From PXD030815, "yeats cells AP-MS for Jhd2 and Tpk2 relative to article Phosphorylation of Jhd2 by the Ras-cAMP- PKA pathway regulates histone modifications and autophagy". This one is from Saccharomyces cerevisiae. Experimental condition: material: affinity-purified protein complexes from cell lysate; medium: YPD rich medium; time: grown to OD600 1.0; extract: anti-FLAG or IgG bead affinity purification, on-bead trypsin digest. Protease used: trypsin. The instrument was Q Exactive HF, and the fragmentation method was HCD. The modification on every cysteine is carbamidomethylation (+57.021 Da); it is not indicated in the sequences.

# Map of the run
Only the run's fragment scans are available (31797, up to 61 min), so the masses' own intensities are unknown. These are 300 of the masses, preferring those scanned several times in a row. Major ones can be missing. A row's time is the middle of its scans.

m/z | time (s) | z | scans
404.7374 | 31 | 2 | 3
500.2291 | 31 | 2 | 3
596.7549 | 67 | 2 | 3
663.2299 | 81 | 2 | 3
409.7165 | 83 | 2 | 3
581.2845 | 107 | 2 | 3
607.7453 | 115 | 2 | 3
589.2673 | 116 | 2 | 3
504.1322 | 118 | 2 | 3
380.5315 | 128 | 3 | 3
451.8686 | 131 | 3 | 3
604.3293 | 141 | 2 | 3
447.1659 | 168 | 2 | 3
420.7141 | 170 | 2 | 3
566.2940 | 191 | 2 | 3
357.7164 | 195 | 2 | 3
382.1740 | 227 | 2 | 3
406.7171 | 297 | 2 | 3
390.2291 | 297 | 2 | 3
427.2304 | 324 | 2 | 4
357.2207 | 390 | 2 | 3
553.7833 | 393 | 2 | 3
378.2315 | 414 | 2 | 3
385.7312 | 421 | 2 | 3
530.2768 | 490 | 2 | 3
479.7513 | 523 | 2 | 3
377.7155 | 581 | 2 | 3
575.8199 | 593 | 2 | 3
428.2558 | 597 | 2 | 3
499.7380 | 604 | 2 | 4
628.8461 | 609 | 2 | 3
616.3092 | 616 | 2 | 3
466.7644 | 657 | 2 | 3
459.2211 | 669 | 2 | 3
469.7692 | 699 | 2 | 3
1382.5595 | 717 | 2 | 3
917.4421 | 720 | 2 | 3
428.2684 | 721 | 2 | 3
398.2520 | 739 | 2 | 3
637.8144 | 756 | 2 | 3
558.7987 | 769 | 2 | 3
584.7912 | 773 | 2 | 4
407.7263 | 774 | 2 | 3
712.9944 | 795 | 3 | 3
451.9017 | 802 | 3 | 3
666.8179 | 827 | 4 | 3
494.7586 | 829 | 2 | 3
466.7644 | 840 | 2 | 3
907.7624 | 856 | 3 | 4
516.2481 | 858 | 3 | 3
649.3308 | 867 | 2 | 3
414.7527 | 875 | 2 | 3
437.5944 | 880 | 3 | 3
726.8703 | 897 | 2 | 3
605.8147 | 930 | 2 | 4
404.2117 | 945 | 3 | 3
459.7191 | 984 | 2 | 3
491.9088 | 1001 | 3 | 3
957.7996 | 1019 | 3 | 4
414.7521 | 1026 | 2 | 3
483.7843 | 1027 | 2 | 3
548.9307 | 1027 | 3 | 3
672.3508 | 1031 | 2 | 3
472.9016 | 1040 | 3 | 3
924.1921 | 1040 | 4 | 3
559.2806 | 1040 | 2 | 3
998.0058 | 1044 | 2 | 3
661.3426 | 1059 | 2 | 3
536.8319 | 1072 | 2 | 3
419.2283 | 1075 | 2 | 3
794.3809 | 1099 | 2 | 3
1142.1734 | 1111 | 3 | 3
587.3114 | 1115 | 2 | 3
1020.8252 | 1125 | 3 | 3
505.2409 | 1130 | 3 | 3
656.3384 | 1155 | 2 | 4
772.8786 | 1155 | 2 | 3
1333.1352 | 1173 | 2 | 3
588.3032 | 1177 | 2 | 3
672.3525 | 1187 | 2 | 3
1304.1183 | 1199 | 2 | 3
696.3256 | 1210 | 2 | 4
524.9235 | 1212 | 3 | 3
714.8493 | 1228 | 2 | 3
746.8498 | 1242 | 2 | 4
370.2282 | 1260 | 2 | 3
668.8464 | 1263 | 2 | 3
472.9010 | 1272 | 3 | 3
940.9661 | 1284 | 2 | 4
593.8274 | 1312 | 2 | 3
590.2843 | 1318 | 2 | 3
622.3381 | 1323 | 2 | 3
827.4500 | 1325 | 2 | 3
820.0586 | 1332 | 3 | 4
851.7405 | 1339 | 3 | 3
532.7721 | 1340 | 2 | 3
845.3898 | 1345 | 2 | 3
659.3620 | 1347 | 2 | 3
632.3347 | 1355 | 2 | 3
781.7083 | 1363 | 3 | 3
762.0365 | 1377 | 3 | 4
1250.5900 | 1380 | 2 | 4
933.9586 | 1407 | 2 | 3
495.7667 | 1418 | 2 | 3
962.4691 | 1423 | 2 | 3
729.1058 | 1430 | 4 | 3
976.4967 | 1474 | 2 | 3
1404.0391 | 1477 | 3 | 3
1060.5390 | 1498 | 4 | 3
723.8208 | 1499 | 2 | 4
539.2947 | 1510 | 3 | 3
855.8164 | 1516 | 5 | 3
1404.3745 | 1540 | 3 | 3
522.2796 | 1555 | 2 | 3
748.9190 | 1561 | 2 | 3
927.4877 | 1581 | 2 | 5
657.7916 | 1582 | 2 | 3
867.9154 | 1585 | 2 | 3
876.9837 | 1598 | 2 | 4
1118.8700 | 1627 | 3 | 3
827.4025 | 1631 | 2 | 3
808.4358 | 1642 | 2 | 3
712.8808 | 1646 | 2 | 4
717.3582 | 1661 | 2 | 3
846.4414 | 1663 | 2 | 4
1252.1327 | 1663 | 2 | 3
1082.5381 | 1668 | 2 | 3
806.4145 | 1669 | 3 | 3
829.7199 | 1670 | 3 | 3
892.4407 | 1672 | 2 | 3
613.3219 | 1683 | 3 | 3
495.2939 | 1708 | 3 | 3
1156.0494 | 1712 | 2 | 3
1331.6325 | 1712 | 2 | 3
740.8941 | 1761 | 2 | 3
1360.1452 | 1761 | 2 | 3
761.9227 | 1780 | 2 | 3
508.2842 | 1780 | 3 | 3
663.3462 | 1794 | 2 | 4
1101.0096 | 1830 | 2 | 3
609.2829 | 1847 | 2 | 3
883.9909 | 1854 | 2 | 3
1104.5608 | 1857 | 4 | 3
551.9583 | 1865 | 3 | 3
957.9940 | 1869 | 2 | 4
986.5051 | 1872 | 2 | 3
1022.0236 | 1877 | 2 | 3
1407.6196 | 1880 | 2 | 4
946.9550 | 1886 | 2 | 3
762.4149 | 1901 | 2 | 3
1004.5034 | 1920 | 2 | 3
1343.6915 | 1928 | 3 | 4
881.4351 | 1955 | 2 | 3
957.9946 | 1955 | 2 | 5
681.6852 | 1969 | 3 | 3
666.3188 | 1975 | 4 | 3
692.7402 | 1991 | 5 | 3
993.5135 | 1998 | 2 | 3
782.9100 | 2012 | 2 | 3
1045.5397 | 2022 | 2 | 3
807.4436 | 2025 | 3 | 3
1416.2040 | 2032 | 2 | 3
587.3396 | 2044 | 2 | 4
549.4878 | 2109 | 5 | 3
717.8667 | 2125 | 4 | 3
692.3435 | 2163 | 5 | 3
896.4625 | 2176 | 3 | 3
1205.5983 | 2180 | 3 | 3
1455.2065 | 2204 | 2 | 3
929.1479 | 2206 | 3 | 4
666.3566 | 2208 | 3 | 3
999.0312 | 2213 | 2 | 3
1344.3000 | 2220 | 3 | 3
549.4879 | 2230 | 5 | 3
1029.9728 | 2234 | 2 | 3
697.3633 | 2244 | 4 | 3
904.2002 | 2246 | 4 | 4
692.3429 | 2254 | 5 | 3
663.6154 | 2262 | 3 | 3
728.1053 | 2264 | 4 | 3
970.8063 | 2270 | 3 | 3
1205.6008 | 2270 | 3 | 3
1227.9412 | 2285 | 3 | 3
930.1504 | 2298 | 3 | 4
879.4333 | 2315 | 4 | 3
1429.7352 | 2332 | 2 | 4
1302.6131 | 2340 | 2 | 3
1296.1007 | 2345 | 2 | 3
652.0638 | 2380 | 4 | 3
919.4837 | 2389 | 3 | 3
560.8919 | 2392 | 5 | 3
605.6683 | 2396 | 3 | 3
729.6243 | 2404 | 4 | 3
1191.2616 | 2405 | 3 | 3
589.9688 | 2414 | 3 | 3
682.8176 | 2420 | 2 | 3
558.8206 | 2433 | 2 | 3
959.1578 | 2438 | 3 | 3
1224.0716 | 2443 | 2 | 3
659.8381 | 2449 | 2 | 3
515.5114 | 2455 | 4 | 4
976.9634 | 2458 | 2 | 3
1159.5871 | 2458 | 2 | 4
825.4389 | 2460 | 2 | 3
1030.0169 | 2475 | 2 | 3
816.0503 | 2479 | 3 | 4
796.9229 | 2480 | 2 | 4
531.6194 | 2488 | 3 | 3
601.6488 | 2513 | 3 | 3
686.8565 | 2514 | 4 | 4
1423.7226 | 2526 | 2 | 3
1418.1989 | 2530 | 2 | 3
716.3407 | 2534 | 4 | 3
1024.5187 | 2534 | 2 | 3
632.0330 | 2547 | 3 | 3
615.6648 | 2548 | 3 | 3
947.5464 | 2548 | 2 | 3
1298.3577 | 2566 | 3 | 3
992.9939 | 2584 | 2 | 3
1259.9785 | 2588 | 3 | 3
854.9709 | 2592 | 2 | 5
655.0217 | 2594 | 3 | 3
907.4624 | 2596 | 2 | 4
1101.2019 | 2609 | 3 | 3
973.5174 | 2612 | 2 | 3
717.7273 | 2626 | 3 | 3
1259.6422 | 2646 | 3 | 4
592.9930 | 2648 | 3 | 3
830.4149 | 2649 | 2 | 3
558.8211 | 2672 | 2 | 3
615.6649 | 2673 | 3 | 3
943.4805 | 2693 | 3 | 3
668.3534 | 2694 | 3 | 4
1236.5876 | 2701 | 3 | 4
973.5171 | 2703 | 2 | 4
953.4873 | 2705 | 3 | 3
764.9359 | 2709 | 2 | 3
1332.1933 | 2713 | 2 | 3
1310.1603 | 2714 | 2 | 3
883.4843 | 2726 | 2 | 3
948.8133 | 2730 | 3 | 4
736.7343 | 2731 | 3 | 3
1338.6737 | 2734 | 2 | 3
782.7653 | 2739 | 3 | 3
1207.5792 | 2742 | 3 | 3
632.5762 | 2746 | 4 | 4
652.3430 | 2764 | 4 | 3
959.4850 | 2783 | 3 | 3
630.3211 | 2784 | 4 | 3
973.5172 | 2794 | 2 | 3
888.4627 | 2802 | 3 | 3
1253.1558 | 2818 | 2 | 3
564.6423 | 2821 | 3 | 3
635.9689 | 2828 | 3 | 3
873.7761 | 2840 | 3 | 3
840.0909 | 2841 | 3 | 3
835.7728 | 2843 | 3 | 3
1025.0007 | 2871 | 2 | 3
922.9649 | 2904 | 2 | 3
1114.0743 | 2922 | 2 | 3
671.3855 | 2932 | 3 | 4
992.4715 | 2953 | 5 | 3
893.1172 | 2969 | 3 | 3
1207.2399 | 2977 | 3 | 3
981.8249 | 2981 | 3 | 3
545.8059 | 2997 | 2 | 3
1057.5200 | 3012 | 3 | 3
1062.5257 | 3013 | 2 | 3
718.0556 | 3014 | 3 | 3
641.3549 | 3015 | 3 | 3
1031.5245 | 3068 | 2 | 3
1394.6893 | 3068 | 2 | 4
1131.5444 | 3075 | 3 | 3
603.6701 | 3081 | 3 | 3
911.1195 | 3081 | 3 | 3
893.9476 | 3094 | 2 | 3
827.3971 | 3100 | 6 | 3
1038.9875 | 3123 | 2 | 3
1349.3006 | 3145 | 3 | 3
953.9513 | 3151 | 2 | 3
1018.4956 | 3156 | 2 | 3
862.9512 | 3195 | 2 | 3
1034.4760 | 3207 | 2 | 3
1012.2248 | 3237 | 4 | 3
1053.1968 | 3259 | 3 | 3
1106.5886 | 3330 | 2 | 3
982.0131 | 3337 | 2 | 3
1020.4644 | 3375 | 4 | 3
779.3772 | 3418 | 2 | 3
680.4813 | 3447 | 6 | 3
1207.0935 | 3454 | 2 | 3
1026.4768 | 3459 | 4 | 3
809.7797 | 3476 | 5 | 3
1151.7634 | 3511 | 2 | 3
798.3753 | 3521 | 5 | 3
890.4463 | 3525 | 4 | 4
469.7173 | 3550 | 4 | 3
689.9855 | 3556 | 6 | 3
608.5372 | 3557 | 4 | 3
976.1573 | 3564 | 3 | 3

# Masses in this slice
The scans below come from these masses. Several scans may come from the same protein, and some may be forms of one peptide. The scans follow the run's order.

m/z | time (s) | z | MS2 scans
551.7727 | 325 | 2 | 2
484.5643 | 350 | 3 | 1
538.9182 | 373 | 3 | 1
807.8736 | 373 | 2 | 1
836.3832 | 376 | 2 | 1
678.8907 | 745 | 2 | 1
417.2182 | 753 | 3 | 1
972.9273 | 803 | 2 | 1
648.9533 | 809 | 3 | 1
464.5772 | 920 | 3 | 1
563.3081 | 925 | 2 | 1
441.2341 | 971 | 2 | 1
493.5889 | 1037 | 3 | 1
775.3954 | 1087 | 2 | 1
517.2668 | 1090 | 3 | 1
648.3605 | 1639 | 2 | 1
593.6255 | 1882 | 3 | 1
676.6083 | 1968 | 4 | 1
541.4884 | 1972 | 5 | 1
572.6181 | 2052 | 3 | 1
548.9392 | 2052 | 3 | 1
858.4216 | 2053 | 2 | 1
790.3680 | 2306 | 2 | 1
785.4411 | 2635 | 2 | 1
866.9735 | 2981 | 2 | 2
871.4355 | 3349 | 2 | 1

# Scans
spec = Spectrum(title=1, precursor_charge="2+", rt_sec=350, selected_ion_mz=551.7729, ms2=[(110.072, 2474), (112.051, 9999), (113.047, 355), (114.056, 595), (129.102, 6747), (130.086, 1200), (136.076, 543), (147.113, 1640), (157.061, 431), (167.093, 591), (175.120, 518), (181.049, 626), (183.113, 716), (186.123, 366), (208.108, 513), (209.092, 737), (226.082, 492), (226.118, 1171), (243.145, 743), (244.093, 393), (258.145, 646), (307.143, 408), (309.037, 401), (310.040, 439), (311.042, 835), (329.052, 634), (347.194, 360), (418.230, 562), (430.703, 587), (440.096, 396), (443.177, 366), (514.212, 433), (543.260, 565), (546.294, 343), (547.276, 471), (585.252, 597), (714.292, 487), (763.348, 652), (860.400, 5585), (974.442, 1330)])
First choice: KNPSEEAAEK
Confidence: 99%
Assignments: 129.102 -> y1-H2O | 860.400 -> y8 | 147.113 -> y1 | 974.442 -> y9 | 130.086 -> y1-NH3 | 226.118 -> b2-NH3 | 243.145 -> b2 | 763.348 -> y7 | 258.145 -> y2-H2O | 585.252 -> PSEEAA internal | 430.703 -> y8 2+ | 543.260 -> parent-NH3 2+ | 418.230 -> y4 | 547.276 -> y5 | 514.212 -> PSEEA internal | 443.177 -> PSEE internal | 347.194 -> y3

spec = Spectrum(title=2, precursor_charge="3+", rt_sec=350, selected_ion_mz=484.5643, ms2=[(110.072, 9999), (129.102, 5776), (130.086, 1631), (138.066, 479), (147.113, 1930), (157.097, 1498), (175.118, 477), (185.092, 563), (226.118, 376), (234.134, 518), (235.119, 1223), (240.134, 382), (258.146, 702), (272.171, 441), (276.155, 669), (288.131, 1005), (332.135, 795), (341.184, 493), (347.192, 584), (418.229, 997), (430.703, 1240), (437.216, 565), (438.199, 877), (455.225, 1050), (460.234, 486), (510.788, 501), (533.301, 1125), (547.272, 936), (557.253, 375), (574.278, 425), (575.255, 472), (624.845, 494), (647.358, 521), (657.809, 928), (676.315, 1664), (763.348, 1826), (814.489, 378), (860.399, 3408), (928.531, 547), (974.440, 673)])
Compared with scan 1, the neutral mass is about 349.14 Da heavier. Recurring here: scan 1's y1, y3, y4, y5, y7, y8, y8 2+ and y9.
First choice: HPDKNPSEEAAEK
Confidence: 99%
Assignments: 110.072 -> immonium H | 129.102 -> y1-H2O | 860.399 -> y8 | 147.113 -> y1 | 763.348 -> y7 | 676.315 -> y6 | 130.086 -> y1-NH3 | 157.097 -> PS-CO internal | 430.703 -> y8 2+ | 235.119 -> b2 | 455.225 -> PDKN internal | 288.131 -> b5-NH3 2+ | 418.229 -> y4 | 547.272 -> y5 | 657.809 -> y12 2+ | 332.135 -> b3-H2O | 258.146 -> y2-H2O | 974.440 -> y9 | 276.155 -> y2 | 347.192 -> y3 | 185.092 -> PS internal | 341.184 -> PDK internal | 460.234 -> b4-H2O | 575.255 -> b5-NH3 | 574.278 -> b5-H2O

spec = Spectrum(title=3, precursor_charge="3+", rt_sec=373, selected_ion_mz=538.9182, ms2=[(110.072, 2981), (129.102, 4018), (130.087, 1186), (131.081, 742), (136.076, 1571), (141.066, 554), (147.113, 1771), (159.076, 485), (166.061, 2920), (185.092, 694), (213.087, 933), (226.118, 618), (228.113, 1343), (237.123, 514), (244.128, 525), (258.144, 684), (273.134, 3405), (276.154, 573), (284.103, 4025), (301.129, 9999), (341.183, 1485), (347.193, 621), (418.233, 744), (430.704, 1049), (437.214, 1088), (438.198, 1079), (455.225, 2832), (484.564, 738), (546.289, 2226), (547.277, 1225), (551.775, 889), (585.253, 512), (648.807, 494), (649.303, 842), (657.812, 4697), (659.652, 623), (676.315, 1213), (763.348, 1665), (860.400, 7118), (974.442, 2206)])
Relative to scan 2, this peptide measures about 163.06 Da heavier. Recurring here: that scan's y4, y5, y6, y7, y8, y8 2+, y9 and y12 2+.
First choice: YHPDKNPSEEAAEK
Confidence: 99%
Assignments: 301.129 -> b2 | 860.400 -> y8 | 657.812 -> y12 2+ | 129.102 -> y1-H2O | 273.134 -> a2 | 110.072 -> immonium H | 455.225 -> PDKN internal | 974.442 -> y9 | 147.113 -> y1 | 763.348 -> y7 | 136.076 -> immonium Y | 341.183 -> PDK internal | 547.277 -> y5 | 676.315 -> y6 | 130.087 -> y1-NH3 | 430.704 -> y8 2+ | 213.087 -> PD internal | 551.775 -> y10 2+ | 649.303 -> y12-NH3 2+ | 418.233 -> y4 | 484.564 -> y13 3+ | 185.092 -> PS internal | 258.144 -> y2-H2O | 347.193 -> y3 | 276.154 -> y2 | 244.128 -> DK internal | 585.253 -> PSEEAA internal | 648.807 -> y12-H2O 2+

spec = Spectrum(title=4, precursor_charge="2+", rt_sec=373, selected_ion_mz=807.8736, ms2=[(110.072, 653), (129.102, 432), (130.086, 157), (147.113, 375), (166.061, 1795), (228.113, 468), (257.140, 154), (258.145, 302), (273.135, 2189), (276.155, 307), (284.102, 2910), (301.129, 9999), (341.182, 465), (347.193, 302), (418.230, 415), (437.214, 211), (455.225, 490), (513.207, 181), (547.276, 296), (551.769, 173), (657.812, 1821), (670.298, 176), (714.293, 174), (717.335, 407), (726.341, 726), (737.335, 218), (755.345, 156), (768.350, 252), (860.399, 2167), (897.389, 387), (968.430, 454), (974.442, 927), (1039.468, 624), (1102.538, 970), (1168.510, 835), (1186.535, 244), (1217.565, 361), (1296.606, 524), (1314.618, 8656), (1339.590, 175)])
Same neutral mass as scan 3, in a different charge state and at about the same time. Recurring here: scan 3's y2, y3, y4, y5, y8, y9, y10 2+ and y12 2+.
First choice: YHPDKNPSEEAAEK
Confidence: 99%
Assignments: 301.129 -> b2 | 1314.618 -> y12 | 273.135 -> a2 | 860.399 -> y8 | 657.812 -> y12 2+ | 1102.538 -> y10 | 974.442 -> y9 | 726.341 -> y13 2+ | 110.072 -> immonium H | 1296.606 -> y12-H2O | 455.225 -> PDKN internal | 341.182 -> PDK internal | 129.102 -> y1-H2O | 418.230 -> y4 | 717.335 -> y13-H2O 2+ | 147.113 -> y1 | 1217.565 -> y11 | 276.155 -> y2 | 347.193 -> y3 | 258.145 -> y2-H2O | 547.276 -> y5 | 737.335 -> b6-H2O | 513.207 -> b4 | 670.298 -> b12 2+ | 1339.590 -> b12 | 551.769 -> y10 2+ | 130.086 -> y1-NH3 | 755.345 -> b6

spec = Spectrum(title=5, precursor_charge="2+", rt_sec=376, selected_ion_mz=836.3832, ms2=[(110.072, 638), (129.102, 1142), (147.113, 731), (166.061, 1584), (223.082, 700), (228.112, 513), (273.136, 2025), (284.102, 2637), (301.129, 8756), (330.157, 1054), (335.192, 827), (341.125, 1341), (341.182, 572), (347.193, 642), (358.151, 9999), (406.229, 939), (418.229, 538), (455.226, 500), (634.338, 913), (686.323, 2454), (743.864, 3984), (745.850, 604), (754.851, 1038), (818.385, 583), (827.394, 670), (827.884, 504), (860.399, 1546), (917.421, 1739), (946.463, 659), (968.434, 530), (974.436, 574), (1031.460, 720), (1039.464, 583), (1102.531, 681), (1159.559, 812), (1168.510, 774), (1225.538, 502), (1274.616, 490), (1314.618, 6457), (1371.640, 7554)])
First choice: no reliable match

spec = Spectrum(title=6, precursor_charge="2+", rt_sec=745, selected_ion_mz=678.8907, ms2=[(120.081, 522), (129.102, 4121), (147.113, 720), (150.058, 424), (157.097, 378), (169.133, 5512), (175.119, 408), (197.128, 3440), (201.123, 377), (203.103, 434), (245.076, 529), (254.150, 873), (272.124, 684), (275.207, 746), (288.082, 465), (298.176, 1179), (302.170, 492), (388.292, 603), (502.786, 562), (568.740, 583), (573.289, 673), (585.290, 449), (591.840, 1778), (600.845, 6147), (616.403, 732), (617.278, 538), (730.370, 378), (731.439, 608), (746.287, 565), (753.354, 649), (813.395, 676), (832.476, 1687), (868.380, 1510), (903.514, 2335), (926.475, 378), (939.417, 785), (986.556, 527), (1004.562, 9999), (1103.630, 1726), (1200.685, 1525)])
First choice: GVPVTATDVEIKK
Confidence: 99%
Assignments: 1004.562 -> y9 | 600.845 -> y11 2+ | 169.133 -> VP-CO internal | 129.102 -> a2 | 197.128 -> VP internal | 903.514 -> y8 | 591.840 -> y11-H2O 2+ | 1103.630 -> y10 | 832.476 -> y7 | 1200.685 -> y11 | 298.176 -> PVT internal | 254.150 -> b3 | 275.207 -> y2 | 616.403 -> y5 | 147.113 -> y1 | 388.292 -> y3 | 502.786 -> y9 2+ | 986.556 -> y9-H2O | 585.290 -> PVTATD internal | 157.097 -> b2 | 201.123 -> VT internal

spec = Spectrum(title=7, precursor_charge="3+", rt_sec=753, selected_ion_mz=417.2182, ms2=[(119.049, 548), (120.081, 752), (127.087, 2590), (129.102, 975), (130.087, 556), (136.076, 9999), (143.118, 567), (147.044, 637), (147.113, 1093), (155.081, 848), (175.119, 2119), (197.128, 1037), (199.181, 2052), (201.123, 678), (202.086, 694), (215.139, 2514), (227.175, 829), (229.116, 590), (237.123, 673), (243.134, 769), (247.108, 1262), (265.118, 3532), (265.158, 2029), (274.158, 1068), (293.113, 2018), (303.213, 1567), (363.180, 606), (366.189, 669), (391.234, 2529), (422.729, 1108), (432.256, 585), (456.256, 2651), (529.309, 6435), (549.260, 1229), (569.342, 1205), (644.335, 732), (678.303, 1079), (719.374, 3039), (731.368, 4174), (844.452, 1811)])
First choice: YEILSDPEKR
Confidence: 99%
Assignments: 136.076 -> immonium Y | 529.309 -> y4 | 731.368 -> y6 | 265.118 -> a2 | 215.139 -> EI-CO internal | 175.119 -> y1 | 199.181 -> IL-CO internal | 265.158 -> y4 2+ | 293.113 -> b2 | 844.452 -> y7 | 303.213 -> y2 | 422.729 -> y7 2+ | 227.175 -> IL internal | 243.134 -> EI internal | 644.335 -> y5 | 201.123 -> LS internal | 366.189 -> y6 2+ | 432.256 -> y3

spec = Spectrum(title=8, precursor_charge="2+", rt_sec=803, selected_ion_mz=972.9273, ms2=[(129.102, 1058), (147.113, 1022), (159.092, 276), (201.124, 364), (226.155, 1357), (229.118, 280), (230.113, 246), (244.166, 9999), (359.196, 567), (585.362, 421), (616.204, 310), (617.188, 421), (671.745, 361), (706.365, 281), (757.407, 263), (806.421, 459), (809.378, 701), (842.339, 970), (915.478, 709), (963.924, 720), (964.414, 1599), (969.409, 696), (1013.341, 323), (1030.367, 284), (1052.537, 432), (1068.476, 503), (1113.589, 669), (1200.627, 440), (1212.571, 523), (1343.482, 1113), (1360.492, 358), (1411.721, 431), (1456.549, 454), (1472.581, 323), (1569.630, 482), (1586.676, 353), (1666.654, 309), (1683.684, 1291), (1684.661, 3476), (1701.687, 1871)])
First choice: QTECDVCHGTGDIIDPK
Confidence: 99%
Assignments: 244.166 -> y2 | 1684.661 -> b15-NH3 | 1701.687 -> b15 | 964.414 -> parent-NH3 2+ | 226.155 -> y2-H2O | 1683.684 -> b15-H2O | 129.102 -> y1-H2O | 147.113 -> y1 | 842.339 -> b15-H2O 2+ | 963.924 -> parent-H2O 2+ | 915.478 -> y9 | 359.196 -> y3 | 1212.571 -> y11 | 1569.630 -> b14-NH3 | 1456.549 -> b13-NH3 | 1052.537 -> y10 | 585.362 -> y5 | 617.188 -> b5-NH3 | 201.124 -> DI-CO internal | 671.745 -> b12-H2O 2+ | 1360.492 -> b12 | 1586.676 -> b14 | 1013.341 -> b8-NH3 | 616.204 -> b5-H2O | 1030.367 -> b8 | 229.118 -> DI internal | 757.407 -> y7 | 230.113 -> b2

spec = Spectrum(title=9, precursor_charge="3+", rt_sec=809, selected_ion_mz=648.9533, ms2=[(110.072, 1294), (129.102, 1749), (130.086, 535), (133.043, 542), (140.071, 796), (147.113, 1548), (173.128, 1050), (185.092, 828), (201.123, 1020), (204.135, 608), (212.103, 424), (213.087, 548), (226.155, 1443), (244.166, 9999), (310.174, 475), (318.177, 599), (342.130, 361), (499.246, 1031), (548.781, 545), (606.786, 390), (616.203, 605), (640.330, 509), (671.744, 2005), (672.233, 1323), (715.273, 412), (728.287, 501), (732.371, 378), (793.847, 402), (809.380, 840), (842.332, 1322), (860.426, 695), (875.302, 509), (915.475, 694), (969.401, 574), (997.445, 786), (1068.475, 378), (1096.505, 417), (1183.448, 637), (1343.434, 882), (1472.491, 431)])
The same neutral mass as scan 8, in a different charge state and at about the same time. The peaks in common include scan 8's y1, y2 and y9.
First choice: QTECDVCHGTGDIIDPK
Confidence: 90%
Assignments: 244.166 -> y2 | 671.744 -> b12-H2O 2+ | 129.102 -> y1-H2O | 147.113 -> y1 | 226.155 -> y2-H2O | 672.233 -> b12-NH3 2+ | 842.332 -> b15-H2O 2+ | 110.072 -> immonium H | 915.475 -> y9 | 616.203 -> b5-H2O | 213.087 -> b2-NH3 | 133.043 -> immonium C(cam) | 130.086 -> y1-NH3 | 875.302 -> b7-H2O | 728.287 -> b13-H2O 2+ | 212.103 -> b2-H2O | 715.273 -> b6-H2O | 606.786 -> y11 2+ | 342.130 -> b3-NH3

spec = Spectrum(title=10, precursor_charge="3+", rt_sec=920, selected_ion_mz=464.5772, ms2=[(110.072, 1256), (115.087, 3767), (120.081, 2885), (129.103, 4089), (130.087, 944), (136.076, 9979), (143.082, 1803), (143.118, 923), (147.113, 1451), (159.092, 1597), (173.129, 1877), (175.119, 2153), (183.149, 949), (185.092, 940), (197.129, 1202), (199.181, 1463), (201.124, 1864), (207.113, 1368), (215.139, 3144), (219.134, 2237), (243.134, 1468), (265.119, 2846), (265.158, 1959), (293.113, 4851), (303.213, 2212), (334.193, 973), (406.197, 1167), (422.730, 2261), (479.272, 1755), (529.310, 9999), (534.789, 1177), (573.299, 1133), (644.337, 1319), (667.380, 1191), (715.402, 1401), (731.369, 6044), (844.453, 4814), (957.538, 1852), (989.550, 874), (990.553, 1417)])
Compared with scan 7, this peptide measures about 142.08 Da heavier. Recurring here: scan 7's y1, y2, y4, y4 2+, y5, y6, y7 and y7 2+.
First choice: AAYEILSDPEKR
Confidence: 99%
Assignments: 529.310 -> y4 | 136.076 -> immonium Y | 731.369 -> y6 | 293.113 -> YE internal | 844.453 -> y7 | 115.087 -> a2 | 215.139 -> EI-CO internal | 265.119 -> YE-CO internal | 422.730 -> y7 2+ | 303.213 -> y2 | 175.119 -> y1 | 265.158 -> y4 2+ | 173.129 -> LS-CO internal | 201.124 -> LS internal | 957.538 -> y8 | 143.082 -> b2 | 479.272 -> y8 2+ | 243.134 -> EI internal | 644.337 -> y5 | 534.789 -> y9-H2O 2+ | 406.197 -> YEI internal

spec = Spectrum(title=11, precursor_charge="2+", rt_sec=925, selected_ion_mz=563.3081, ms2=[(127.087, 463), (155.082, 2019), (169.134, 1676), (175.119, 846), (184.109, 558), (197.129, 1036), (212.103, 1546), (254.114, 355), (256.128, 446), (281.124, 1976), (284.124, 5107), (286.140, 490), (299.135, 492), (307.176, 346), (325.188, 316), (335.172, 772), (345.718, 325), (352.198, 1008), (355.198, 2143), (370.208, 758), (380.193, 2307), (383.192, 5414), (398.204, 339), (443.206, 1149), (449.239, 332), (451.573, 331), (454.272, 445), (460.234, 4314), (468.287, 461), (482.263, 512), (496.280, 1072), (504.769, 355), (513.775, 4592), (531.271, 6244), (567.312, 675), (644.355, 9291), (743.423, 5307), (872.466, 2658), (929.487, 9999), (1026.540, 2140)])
First choice: VPGEVIAPGMR
Confidence: 99%
Assignments: 929.487 -> y9 | 644.355 -> y6 | 531.271 -> y5 | 383.192 -> b4 | 743.423 -> y7 | 284.124 -> PGE internal | 513.775 -> y10 2+ | 460.234 -> y4 | 872.466 -> y8 | 355.198 -> a4 | 1026.540 -> y10 | 155.082 -> PG internal | 169.134 -> a2 | 443.206 -> y4-NH3 | 496.280 -> PGEVI internal | 197.129 -> b2 | 175.119 -> y1 | 567.312 -> PGEVIA internal | 482.263 -> b5 | 286.140 -> GEV internal | 127.087 -> PG-CO internal | 504.769 -> y10-H2O 2+

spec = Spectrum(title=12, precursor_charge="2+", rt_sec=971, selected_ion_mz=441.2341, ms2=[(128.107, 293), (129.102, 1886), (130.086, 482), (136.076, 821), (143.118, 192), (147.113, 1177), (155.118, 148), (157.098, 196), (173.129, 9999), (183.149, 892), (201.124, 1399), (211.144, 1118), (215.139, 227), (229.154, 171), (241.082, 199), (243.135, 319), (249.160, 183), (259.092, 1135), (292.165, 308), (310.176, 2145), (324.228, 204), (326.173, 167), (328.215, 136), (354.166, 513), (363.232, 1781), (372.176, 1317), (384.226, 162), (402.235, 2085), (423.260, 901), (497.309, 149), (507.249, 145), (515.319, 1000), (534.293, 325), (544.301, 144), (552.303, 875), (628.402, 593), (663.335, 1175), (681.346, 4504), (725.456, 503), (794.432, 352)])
First choice: SLEELYK
Confidence: 99%
Assignments: 173.129 -> a2 | 681.346 -> y5 | 310.176 -> y2 | 129.102 -> y1-H2O | 201.124 -> b2 | 372.176 -> LEE internal | 147.113 -> y1 | 663.335 -> y5-H2O | 259.092 -> EE internal | 423.260 -> y3 | 552.303 -> y4 | 136.076 -> immonium Y | 354.166 -> LEE-H2O internal | 130.086 -> y1-NH3 | 794.432 -> y6 | 534.293 -> y4-H2O | 243.135 -> LE internal | 292.165 -> y2-H2O | 215.139 -> LE-CO internal | 241.082 -> EE-H2O internal

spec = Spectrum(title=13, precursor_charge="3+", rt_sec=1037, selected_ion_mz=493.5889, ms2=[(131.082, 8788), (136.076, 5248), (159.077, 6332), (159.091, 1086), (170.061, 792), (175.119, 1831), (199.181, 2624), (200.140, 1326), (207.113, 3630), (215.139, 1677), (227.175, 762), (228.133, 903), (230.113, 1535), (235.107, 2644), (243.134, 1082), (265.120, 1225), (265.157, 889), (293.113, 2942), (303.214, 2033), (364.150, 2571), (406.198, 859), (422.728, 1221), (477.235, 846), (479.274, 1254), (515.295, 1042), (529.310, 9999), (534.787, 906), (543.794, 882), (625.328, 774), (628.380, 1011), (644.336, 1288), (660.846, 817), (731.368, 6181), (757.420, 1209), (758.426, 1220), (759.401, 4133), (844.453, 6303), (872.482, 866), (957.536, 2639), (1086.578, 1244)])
Compared with scan 10, the neutral mass is about 87.04 Da heavier. Recurring here: scan 10's y4, y4 2+, y5, y6, y7, y7 2+, y8 and y8 2+. Shifted by that mass: scan 10's b2 to 230.113 (b3 here).
First choice: SAAYEILSDPEKR
Confidence: 99%
Assignments: 529.310 -> y4 | 131.082 -> a2 | 159.077 -> b2 | 844.453 -> y7 | 731.368 -> y6 | 136.076 -> immonium Y | 207.113 -> AY-CO internal | 293.113 -> YE internal | 235.107 -> AY internal | 957.536 -> y8 | 199.181 -> IL-CO internal | 364.150 -> AYE internal | 303.214 -> y2 | 175.119 -> y1 | 215.139 -> EI-CO internal | 230.113 -> b3 | 644.336 -> y5 | 479.274 -> y8 2+ | 1086.578 -> y9 | 265.120 -> YE-CO internal | 422.728 -> y7 2+ | 243.134 -> EI internal | 534.787 -> y9-H2O 2+ | 265.157 -> y4 2+ | 543.794 -> y9 2+ | 406.198 -> YEI internal | 477.235 -> AYEI internal | 660.846 -> y11 2+ | 625.328 -> y10 2+ | 227.175 -> IL internal

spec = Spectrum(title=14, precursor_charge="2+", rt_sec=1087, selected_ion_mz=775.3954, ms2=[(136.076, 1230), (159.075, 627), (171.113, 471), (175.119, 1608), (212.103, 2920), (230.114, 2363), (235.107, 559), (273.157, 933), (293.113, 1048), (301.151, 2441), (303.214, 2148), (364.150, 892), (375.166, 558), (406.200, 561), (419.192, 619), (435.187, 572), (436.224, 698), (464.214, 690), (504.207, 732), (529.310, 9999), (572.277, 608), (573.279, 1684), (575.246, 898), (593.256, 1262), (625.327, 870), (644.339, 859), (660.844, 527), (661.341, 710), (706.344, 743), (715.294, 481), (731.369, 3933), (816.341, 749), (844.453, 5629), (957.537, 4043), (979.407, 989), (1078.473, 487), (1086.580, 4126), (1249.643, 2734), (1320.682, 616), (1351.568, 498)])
Against scan 13, the neutral mass is about 71.03 Da heavier. Shared peaks include that scan's y4, y5, y6, y7, y8, y9, y10 2+ and y11 2+. Moved by the same mass: scan 13's b2 to 230.114 (b3 here), b3 to 301.151 (b4 here).
First choice: ASAAYEILSDPEKR
Confidence: 99%
Assignments: 529.310 -> y4 | 844.453 -> y7 | 1086.580 -> y9 | 957.537 -> y8 | 731.369 -> y6 | 212.103 -> b3-H2O | 1249.643 -> y10 | 301.151 -> b4 | 230.114 -> b3 | 303.214 -> y2 | 175.119 -> y1 | 593.256 -> b6 | 136.076 -> immonium Y | 293.113 -> YE internal | 273.157 -> a4 | 575.246 -> b6-H2O | 364.150 -> AYE internal | 625.327 -> y10 2+ | 644.339 -> y5 | 706.344 -> b7 | 661.341 -> y11 2+ 13C | 464.214 -> b5 | 159.075 -> b2 | 1320.682 -> y11 | 435.187 -> AAYE internal | 406.200 -> YEI internal | 235.107 -> AY internal | 660.844 -> y11 2+

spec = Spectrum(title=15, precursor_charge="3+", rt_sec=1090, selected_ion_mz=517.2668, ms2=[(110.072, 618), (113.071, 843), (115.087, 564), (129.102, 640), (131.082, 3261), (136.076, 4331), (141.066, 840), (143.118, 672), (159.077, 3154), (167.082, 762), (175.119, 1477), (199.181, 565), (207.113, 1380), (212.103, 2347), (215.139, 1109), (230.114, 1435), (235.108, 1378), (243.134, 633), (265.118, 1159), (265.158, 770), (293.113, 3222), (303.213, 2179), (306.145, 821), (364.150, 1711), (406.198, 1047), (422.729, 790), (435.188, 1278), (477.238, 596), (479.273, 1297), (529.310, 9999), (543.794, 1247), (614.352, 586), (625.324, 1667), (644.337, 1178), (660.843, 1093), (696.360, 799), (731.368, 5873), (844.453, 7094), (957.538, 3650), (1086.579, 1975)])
The same neutral mass as scan 14, in a different charge state and at about the same time. Recurring here: that scan's y4, y5, y6, y7, y8, y9, y10 2+ and y11 2+.
First choice: ASAAYEILSDPEKR
Confidence: 99%
Assignments: 529.310 -> y4 | 844.453 -> y7 | 731.368 -> y6 | 136.076 -> immonium Y | 957.538 -> y8 | 131.082 -> a2 | 293.113 -> YE internal | 159.077 -> b2 | 212.103 -> b3-H2O | 303.213 -> y2 | 1086.579 -> y9 | 364.150 -> AYE internal | 625.324 -> y10 2+ | 175.119 -> y1 | 230.114 -> b3 | 207.113 -> AY-CO internal | 235.108 -> AY internal | 479.273 -> y8 2+ | 435.188 -> AAYE internal | 543.794 -> y9 2+ | 644.337 -> y5 | 265.118 -> YE-CO internal | 215.139 -> EI-CO internal | 660.843 -> y11 2+ | 406.198 -> YEI internal | 141.066 -> b2-H2O | 306.145 -> AAY internal | 696.360 -> y12 2+ | 422.729 -> y7 2+ | 265.158 -> y4 2+ | 243.134 -> EI internal | 477.238 -> AYEI internal

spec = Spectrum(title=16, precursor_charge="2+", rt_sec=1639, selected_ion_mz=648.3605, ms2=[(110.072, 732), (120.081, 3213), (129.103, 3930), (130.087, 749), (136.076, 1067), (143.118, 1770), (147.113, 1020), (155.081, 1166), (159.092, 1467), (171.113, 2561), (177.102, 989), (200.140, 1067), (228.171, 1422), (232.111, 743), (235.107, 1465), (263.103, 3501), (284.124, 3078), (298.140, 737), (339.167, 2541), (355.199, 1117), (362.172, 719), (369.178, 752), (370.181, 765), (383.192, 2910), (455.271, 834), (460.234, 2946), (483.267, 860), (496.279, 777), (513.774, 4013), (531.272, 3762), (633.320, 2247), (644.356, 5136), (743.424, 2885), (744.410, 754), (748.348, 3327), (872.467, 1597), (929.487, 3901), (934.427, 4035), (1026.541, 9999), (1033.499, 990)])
Compared with scan 11, the neutral mass is about 170.10 Da heavier. Shared peaks include that scan's y4, y5, y6, y7, y8, y9, y10 and y10 2+.
First choice: GIVPGEVIAPGMR
Confidence: 99%
Assignments: 1026.541 -> y10 | 644.356 -> y6 | 513.774 -> y10 2+ | 929.487 -> y9 | 531.272 -> y5 | 284.124 -> PGE internal | 460.234 -> y4 | 383.192 -> VPGE internal | 743.424 -> y7 | 171.113 -> b2 | 143.118 -> a2 | 872.467 -> y8 | 155.081 -> PG internal | 496.279 -> PGEVI internal

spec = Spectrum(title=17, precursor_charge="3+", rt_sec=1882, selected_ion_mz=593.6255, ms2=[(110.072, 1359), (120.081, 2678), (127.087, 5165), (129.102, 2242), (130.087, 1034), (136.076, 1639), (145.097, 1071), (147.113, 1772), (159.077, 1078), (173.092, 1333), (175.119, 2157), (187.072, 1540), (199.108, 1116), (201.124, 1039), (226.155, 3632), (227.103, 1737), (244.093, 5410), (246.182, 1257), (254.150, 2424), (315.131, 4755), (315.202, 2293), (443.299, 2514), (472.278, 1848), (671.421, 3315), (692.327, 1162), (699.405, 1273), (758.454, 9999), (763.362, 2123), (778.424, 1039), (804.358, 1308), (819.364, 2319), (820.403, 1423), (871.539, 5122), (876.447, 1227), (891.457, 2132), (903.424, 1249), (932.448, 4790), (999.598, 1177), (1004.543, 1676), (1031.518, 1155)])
First choice: KATVDECVLADFDPAK
Confidence: 90%
Assignments: 120.081 -> immonium F | 315.202 -> y3 | 129.102 -> y1-H2O | 763.362 -> y7 | 147.113 -> y1 | 804.358 -> b7 | 903.424 -> b8 | 876.447 -> y8 | 692.327 -> y6 | 201.124 -> y2-NH3 | 130.087 -> y1-NH3

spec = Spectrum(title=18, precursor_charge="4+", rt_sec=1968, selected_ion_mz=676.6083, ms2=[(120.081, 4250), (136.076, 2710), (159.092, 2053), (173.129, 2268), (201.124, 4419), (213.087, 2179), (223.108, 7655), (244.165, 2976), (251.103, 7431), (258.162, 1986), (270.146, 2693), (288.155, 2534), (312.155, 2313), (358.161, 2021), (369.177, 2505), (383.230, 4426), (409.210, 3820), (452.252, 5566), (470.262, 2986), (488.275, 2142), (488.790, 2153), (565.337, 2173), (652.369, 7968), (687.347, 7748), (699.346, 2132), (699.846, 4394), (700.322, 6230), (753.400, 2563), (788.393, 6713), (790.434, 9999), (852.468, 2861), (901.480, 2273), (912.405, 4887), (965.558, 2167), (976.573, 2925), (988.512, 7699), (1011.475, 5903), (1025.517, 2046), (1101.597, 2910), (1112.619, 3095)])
First choice: KGEADQAPDVIPGDVVFIVSERPHK
Confidence: 90%
Assignments: 790.434 -> y14 2+ | 700.322 -> b7 | 1011.475 -> b10 | 912.405 -> b9 | 120.081 -> immonium F | 1112.619 -> y9 | 852.468 -> y7 | 753.400 -> y6 | 369.177 -> b4-NH3 | 312.155 -> PDV internal | 965.558 -> y8

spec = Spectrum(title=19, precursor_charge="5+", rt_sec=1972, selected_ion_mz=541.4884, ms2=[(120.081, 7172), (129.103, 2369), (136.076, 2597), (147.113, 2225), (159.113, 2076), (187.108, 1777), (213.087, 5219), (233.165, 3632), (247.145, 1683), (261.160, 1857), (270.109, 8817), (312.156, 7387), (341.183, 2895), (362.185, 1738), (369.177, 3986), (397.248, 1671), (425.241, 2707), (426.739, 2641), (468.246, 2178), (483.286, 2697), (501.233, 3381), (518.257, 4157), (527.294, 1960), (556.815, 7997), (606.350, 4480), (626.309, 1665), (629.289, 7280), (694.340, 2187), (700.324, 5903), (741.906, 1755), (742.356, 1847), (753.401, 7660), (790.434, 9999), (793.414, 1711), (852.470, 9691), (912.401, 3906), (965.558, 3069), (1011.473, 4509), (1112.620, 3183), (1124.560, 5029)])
Same neutral mass as scan 18, at another charge and at about the same time. Shared peaks include that scan's b7, b9, b10, y6, y7, y8, y9 and y14 2+.
First choice: KGEADQAPDVIPGDVVFIVSERPHK
Confidence: 99%
Assignments: 790.434 -> y14 2+ | 852.470 -> y7 | 270.109 -> PGD internal | 556.815 -> y9 2+ | 753.401 -> y6 | 312.156 -> PDV internal | 629.289 -> b6 | 120.081 -> immonium F | 700.324 -> b7 | 213.087 -> PD internal | 1124.560 -> b11 | 1011.473 -> b10 | 606.350 -> y10 2+ | 369.177 -> b4-NH3 | 912.401 -> b9 | 233.165 -> FI-CO internal | 501.233 -> b5 | 1112.620 -> y9 | 965.558 -> y8 | 425.241 -> PDVI internal | 483.286 -> y8 2+ | 426.739 -> y7 2+ | 129.103 -> y1-H2O | 147.113 -> y1 | 468.246 -> PGDVV internal | 159.113 -> VS-CO internal | 527.294 -> y14 3+ | 261.160 -> FI internal | 187.108 -> VS internal | 741.906 -> y13 2+ | 247.145 -> VF internal

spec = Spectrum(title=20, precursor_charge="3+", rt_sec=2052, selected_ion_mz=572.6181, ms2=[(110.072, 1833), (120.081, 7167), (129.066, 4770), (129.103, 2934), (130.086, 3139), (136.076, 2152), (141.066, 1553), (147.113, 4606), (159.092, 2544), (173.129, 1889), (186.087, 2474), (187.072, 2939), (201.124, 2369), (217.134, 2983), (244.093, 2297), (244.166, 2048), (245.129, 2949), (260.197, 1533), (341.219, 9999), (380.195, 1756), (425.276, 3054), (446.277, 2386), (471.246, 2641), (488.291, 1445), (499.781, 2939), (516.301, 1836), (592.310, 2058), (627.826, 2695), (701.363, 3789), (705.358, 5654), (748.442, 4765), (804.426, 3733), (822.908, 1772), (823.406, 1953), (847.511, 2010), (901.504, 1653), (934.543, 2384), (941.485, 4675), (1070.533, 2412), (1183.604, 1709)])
First choice: AGGEFALEHVSGDWLK
Confidence: 99%
Assignments: 120.081 -> immonium F | 705.358 -> y6 | 129.066 -> b2 | 941.485 -> y8 | 147.113 -> y1 | 701.363 -> y12 2+ | 804.426 -> y7 | 130.086 -> y1-NH3 | 187.072 -> GE internal | 129.103 -> y1-H2O | 627.826 -> y11 2+ | 471.246 -> y8 2+ | 159.092 -> immonium W | 186.087 -> b3 | 1070.533 -> y9 | 446.277 -> y3 | 244.093 -> GGE internal | 592.310 -> y10 2+ | 823.406 -> y15 2+ 13C | 110.072 -> immonium H | 822.908 -> y15 2+ | 380.195 -> LEH internal | 1183.604 -> y10 | 260.197 -> y2

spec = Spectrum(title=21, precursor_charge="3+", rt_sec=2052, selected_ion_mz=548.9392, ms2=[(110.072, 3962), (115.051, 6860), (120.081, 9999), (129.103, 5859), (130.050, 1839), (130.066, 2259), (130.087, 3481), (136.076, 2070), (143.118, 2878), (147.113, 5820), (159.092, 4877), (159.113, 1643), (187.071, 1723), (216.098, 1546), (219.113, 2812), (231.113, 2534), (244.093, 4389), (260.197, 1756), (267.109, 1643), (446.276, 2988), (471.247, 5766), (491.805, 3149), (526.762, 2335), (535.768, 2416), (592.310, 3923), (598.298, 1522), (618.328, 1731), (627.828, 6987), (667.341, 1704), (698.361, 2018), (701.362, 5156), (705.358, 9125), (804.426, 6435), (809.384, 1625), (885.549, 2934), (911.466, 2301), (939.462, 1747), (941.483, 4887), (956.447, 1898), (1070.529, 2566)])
Against scan 20, this peptide measures about 71.04 Da lighter. Recurring here: scan 20's y6, y7, y8, y8 2+, y9, y10 2+, y11 2+ and y12 2+. Moved by the same mass: that scan's b3 to 115.051 (b2 here).
First choice: GGEFALEHVSGDWLK
Confidence: 99%
Assignments: 120.081 -> immonium F | 705.358 -> y6 | 627.828 -> y11 2+ | 115.051 -> b2 | 804.426 -> y7 | 129.103 -> y1-H2O | 147.113 -> y1 | 471.247 -> y8 2+ | 701.362 -> y12 2+ | 941.483 -> y8 | 159.092 -> immonium W | 244.093 -> b3 | 110.072 -> immonium H | 592.310 -> y10 2+ | 130.087 -> y1-NH3 | 446.276 -> y3 | 219.113 -> FA internal | 1070.529 -> y9 | 535.768 -> y9 2+ | 526.762 -> y9-H2O 2+ | 260.197 -> y2 | 618.328 -> y5 | 187.071 -> GE internal | 267.109 -> EH internal | 216.098 -> a3

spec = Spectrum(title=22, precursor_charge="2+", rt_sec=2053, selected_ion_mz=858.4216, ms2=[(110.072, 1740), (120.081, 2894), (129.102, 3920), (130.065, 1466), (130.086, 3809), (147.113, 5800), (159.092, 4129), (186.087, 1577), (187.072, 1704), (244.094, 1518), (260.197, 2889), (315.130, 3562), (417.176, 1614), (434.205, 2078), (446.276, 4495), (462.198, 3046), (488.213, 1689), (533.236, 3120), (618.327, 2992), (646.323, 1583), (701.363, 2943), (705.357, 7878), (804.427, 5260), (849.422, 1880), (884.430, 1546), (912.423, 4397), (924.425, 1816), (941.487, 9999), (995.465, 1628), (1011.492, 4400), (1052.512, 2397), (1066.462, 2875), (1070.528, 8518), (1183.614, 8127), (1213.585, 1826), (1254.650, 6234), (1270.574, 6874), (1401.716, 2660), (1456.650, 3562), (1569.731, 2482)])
Same neutral mass as scan 20, at another charge and at about the same time. The peaks in common include scan 20's y2, y3, y6, y7, y8, y9, y10 and y12 2+.
First choice: AGGEFALEHVSGDWLK
Confidence: 99%
Assignments: 941.487 -> y8 | 1070.528 -> y9 | 1183.614 -> y10 | 705.357 -> y6 | 1270.574 -> b13 | 1254.650 -> y11 | 147.113 -> y1 | 804.427 -> y7 | 446.276 -> y3 | 1011.492 -> b10 | 912.423 -> b9 | 159.092 -> immonium W | 129.102 -> y1-H2O | 130.086 -> y1-NH3 | 315.130 -> b4 | 1456.650 -> b14 | 533.236 -> b6 | 462.198 -> b5 | 618.327 -> y5 | 701.363 -> y12 2+ | 120.081 -> immonium F | 260.197 -> y2 | 1401.716 -> y12 | 1569.731 -> b15 | 1052.512 -> y9-H2O | 434.205 -> a5 | 849.422 -> parent-H2O 2+ | 110.072 -> immonium H | 187.072 -> GE internal | 646.323 -> b7 | 186.087 -> b3 | 884.430 -> a9 | 244.094 -> GGE internal

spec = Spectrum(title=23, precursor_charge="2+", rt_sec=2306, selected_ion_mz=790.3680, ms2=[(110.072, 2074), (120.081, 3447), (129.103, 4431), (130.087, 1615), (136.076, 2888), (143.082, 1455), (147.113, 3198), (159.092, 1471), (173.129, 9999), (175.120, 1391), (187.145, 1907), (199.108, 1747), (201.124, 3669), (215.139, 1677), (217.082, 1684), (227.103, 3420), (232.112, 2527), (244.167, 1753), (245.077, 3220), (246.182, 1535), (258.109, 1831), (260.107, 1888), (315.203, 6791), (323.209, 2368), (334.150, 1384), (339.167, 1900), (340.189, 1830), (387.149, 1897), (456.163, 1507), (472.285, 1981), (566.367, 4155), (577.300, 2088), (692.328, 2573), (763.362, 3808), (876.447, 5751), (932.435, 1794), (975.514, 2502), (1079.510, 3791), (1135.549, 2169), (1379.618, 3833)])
Compared with scan 17, this peptide measures about 199.13 Da lighter. Recurring here: that scan's y1, y3, y6, y7 and y8.
First choice: TVDECVLADFDPAK
Confidence: 99%
Assignments: 173.129 -> a2 | 315.203 -> y3 | 876.447 -> y8 | 129.103 -> y1-H2O | 1379.618 -> y12 | 763.362 -> y7 | 201.124 -> b2 | 120.081 -> immonium F | 245.077 -> DE internal | 147.113 -> y1 | 692.328 -> y6 | 232.112 -> CV-CO internal | 975.514 -> y9 | 1135.549 -> y10 | 577.300 -> y5 | 260.107 -> CV internal | 217.082 -> DE-CO internal | 130.087 -> y1-NH3

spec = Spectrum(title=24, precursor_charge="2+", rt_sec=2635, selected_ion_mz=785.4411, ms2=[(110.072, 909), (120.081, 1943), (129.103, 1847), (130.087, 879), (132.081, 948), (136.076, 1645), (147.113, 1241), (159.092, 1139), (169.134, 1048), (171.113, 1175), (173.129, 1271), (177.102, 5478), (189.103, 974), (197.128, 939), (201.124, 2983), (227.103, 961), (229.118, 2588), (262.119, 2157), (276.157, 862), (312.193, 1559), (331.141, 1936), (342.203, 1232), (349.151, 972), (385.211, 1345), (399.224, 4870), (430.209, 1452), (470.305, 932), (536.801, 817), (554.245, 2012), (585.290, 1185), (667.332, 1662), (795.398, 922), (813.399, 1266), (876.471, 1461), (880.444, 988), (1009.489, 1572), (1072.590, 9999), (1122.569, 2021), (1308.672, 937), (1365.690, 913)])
First choice: DILGVPVTATDVEIK
Confidence: 90%
Assignments: 1072.590 -> y10 | 399.224 -> b4 | 201.124 -> a2 | 229.118 -> b2 | 129.103 -> y1-H2O | 876.471 -> y8 | 147.113 -> y1 | 342.203 -> b3 | 585.290 -> PVTATD internal | 130.087 -> y1-NH3 | 536.801 -> y10 2+

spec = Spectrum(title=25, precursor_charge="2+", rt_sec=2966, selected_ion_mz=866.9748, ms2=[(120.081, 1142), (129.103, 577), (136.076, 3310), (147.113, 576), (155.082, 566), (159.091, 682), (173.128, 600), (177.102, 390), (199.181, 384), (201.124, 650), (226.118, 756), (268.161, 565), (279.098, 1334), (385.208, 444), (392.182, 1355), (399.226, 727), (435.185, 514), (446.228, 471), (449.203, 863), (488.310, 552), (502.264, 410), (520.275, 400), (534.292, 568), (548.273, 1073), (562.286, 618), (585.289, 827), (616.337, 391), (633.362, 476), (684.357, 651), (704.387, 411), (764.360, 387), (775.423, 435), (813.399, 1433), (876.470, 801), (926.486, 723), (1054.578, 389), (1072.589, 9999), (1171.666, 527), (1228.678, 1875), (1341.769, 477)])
Compared with scan 24, the neutral mass is about 163.07 Da heavier. Recurring here: that scan's y1, y8 and y10. Moved by the same mass: scan 24's b2 to 392.182 (b3 here), b4 to 562.286 (b5 here).
First choice: YDILGVPVTATDVEIK
Confidence: 99%
Assignments: 1072.589 -> y10 | 136.076 -> immonium Y | 1228.678 -> y12 | 392.182 -> b3 | 279.098 -> b2 | 585.289 -> PVTATD internal | 876.470 -> y8 | 399.226 -> DILG internal | 201.124 -> VT internal | 562.286 -> b5 | 173.128 -> VT-CO internal | 129.103 -> y1-H2O | 147.113 -> y1 | 534.292 -> a5 | 488.310 -> y4 | 1171.666 -> y11 | 1341.769 -> y13 | 775.423 -> y7 | 704.387 -> y6 | 1054.578 -> y10-H2O

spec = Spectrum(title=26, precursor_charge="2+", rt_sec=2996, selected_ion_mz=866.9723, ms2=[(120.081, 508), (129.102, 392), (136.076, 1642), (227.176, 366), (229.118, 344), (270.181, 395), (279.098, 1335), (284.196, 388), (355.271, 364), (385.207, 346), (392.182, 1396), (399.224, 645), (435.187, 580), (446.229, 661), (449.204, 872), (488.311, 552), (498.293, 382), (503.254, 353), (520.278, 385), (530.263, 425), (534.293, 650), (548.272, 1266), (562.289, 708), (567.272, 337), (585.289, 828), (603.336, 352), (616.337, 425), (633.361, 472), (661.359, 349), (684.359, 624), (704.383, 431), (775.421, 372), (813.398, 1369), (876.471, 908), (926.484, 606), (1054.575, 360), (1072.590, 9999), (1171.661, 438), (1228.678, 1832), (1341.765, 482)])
Same precursor as scan 25. Shared peaks include that scan's y4, y6, y7, y8, y10, y11, y12 and y13.
First choice: YDILGVPVTATDVEIK
Confidence: 99%
Assignments: 1072.590 -> y10 | 1228.678 -> y12 | 136.076 -> immonium Y | 392.182 -> b3 | 279.098 -> b2 | 876.471 -> y8 | 585.289 -> PVTATD internal | 562.289 -> b5 | 534.293 -> a5 | 399.224 -> DILG internal | 488.311 -> y4 | 1341.765 -> y13 | 633.361 -> a6 | 1171.661 -> y11 | 704.383 -> y6 | 270.181 -> LGV internal | 129.102 -> y1-H2O | 284.196 -> ILG internal | 775.421 -> y7 | 227.176 -> IL internal | 1054.575 -> y10-H2O | 603.336 -> y5 | 661.359 -> b6 | 229.118 -> DI internal

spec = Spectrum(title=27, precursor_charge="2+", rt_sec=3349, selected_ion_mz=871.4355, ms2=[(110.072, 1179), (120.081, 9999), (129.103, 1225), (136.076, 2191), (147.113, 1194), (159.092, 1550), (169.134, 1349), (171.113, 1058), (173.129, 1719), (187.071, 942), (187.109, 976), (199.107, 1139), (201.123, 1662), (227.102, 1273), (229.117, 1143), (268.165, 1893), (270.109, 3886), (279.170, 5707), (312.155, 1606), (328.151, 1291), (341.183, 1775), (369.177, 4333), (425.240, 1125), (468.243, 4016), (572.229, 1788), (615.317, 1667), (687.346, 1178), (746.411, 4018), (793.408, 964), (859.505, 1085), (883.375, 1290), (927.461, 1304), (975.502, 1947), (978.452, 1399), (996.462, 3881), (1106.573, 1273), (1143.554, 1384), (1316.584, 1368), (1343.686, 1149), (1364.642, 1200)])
First choice: GEADQAPDVIPGDVVFI
Confidence: 90%
Assignments: 120.081 -> immonium F | 279.170 -> y2 | 369.177 -> PGDV internal | 746.411 -> y7 | 468.243 -> PGDVV internal | 270.109 -> PGD internal | 996.462 -> b10 | 268.165 -> IPG internal | 572.229 -> b6 | 615.317 -> PGDVVF internal | 312.155 -> PDV internal | 978.452 -> b10-H2O | 883.375 -> b9 | 1364.642 -> b14 | 425.240 -> PDVI internal | 859.505 -> y8 | 187.071 -> b2

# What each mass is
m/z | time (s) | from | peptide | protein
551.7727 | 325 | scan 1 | KNPSEEAAEK | YDJ1
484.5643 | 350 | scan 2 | HPDKNPSEEAAEK | YDJ1
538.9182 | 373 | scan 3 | YHPDKNPSEEAAEK | YDJ1
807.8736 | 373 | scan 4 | YHPDKNPSEEAAEK | YDJ1
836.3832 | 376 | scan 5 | unlabelled | -
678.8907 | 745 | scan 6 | GVPVTATDVEIKK | YDJ1
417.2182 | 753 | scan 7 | YEILSDPEKR | YDJ1
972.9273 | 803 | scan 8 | QTECDVCHGTGDIIDPK | YDJ1
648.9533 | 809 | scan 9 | QTECDVCHGTGDIIDPK | YDJ1
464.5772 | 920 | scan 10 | AAYEILSDPEKR | YDJ1
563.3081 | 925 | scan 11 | VPGEVIAPGMR | YDJ1
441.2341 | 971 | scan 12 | SLEELYK | YDJ1
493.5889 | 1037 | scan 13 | SAAYEILSDPEKR | YDJ1
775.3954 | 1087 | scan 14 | ASAAYEILSDPEKR | YDJ1
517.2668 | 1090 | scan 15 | ASAAYEILSDPEKR | YDJ1
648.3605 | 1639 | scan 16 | GIVPGEVIAPGMR | YDJ1
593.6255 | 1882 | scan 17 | KATVDECVLADFDPAK | YDJ1
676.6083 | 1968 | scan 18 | KGEADQAPDVIPGDVVFIVSERPHK | YDJ1
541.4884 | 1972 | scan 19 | KGEADQAPDVIPGDVVFIVSERPHK | YDJ1
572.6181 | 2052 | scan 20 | AGGEFALEHVSGDWLK | YDJ1
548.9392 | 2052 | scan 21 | GGEFALEHVSGDWLK | YDJ1
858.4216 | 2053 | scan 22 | AGGEFALEHVSGDWLK | YDJ1
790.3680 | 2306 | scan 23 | TVDECVLADFDPAK | YDJ1
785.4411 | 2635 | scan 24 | DILGVPVTATDVEIK | YDJ1
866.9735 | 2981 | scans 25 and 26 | YDILGVPVTATDVEIK | YDJ1
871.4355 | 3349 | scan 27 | GEADQAPDVIPGDVVFI | YDJ1

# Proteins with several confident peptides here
- Scans 1, 2, 3, 4, 6, 7, 8, 9, 10, 11, 12, 13, 14, 15, 16, 17, 18, 19, 20, 21, 22, 23, 24, 25, 26 and 27: 20 peptides of Mitochondrial protein import protein MAS5 (YDJ1, P25491). These scans cover residues 8-24, 33-46, 50-63, 123-129, 182-198, 233-257, 279-294, 296-308 and 364-379 of its 409 residues.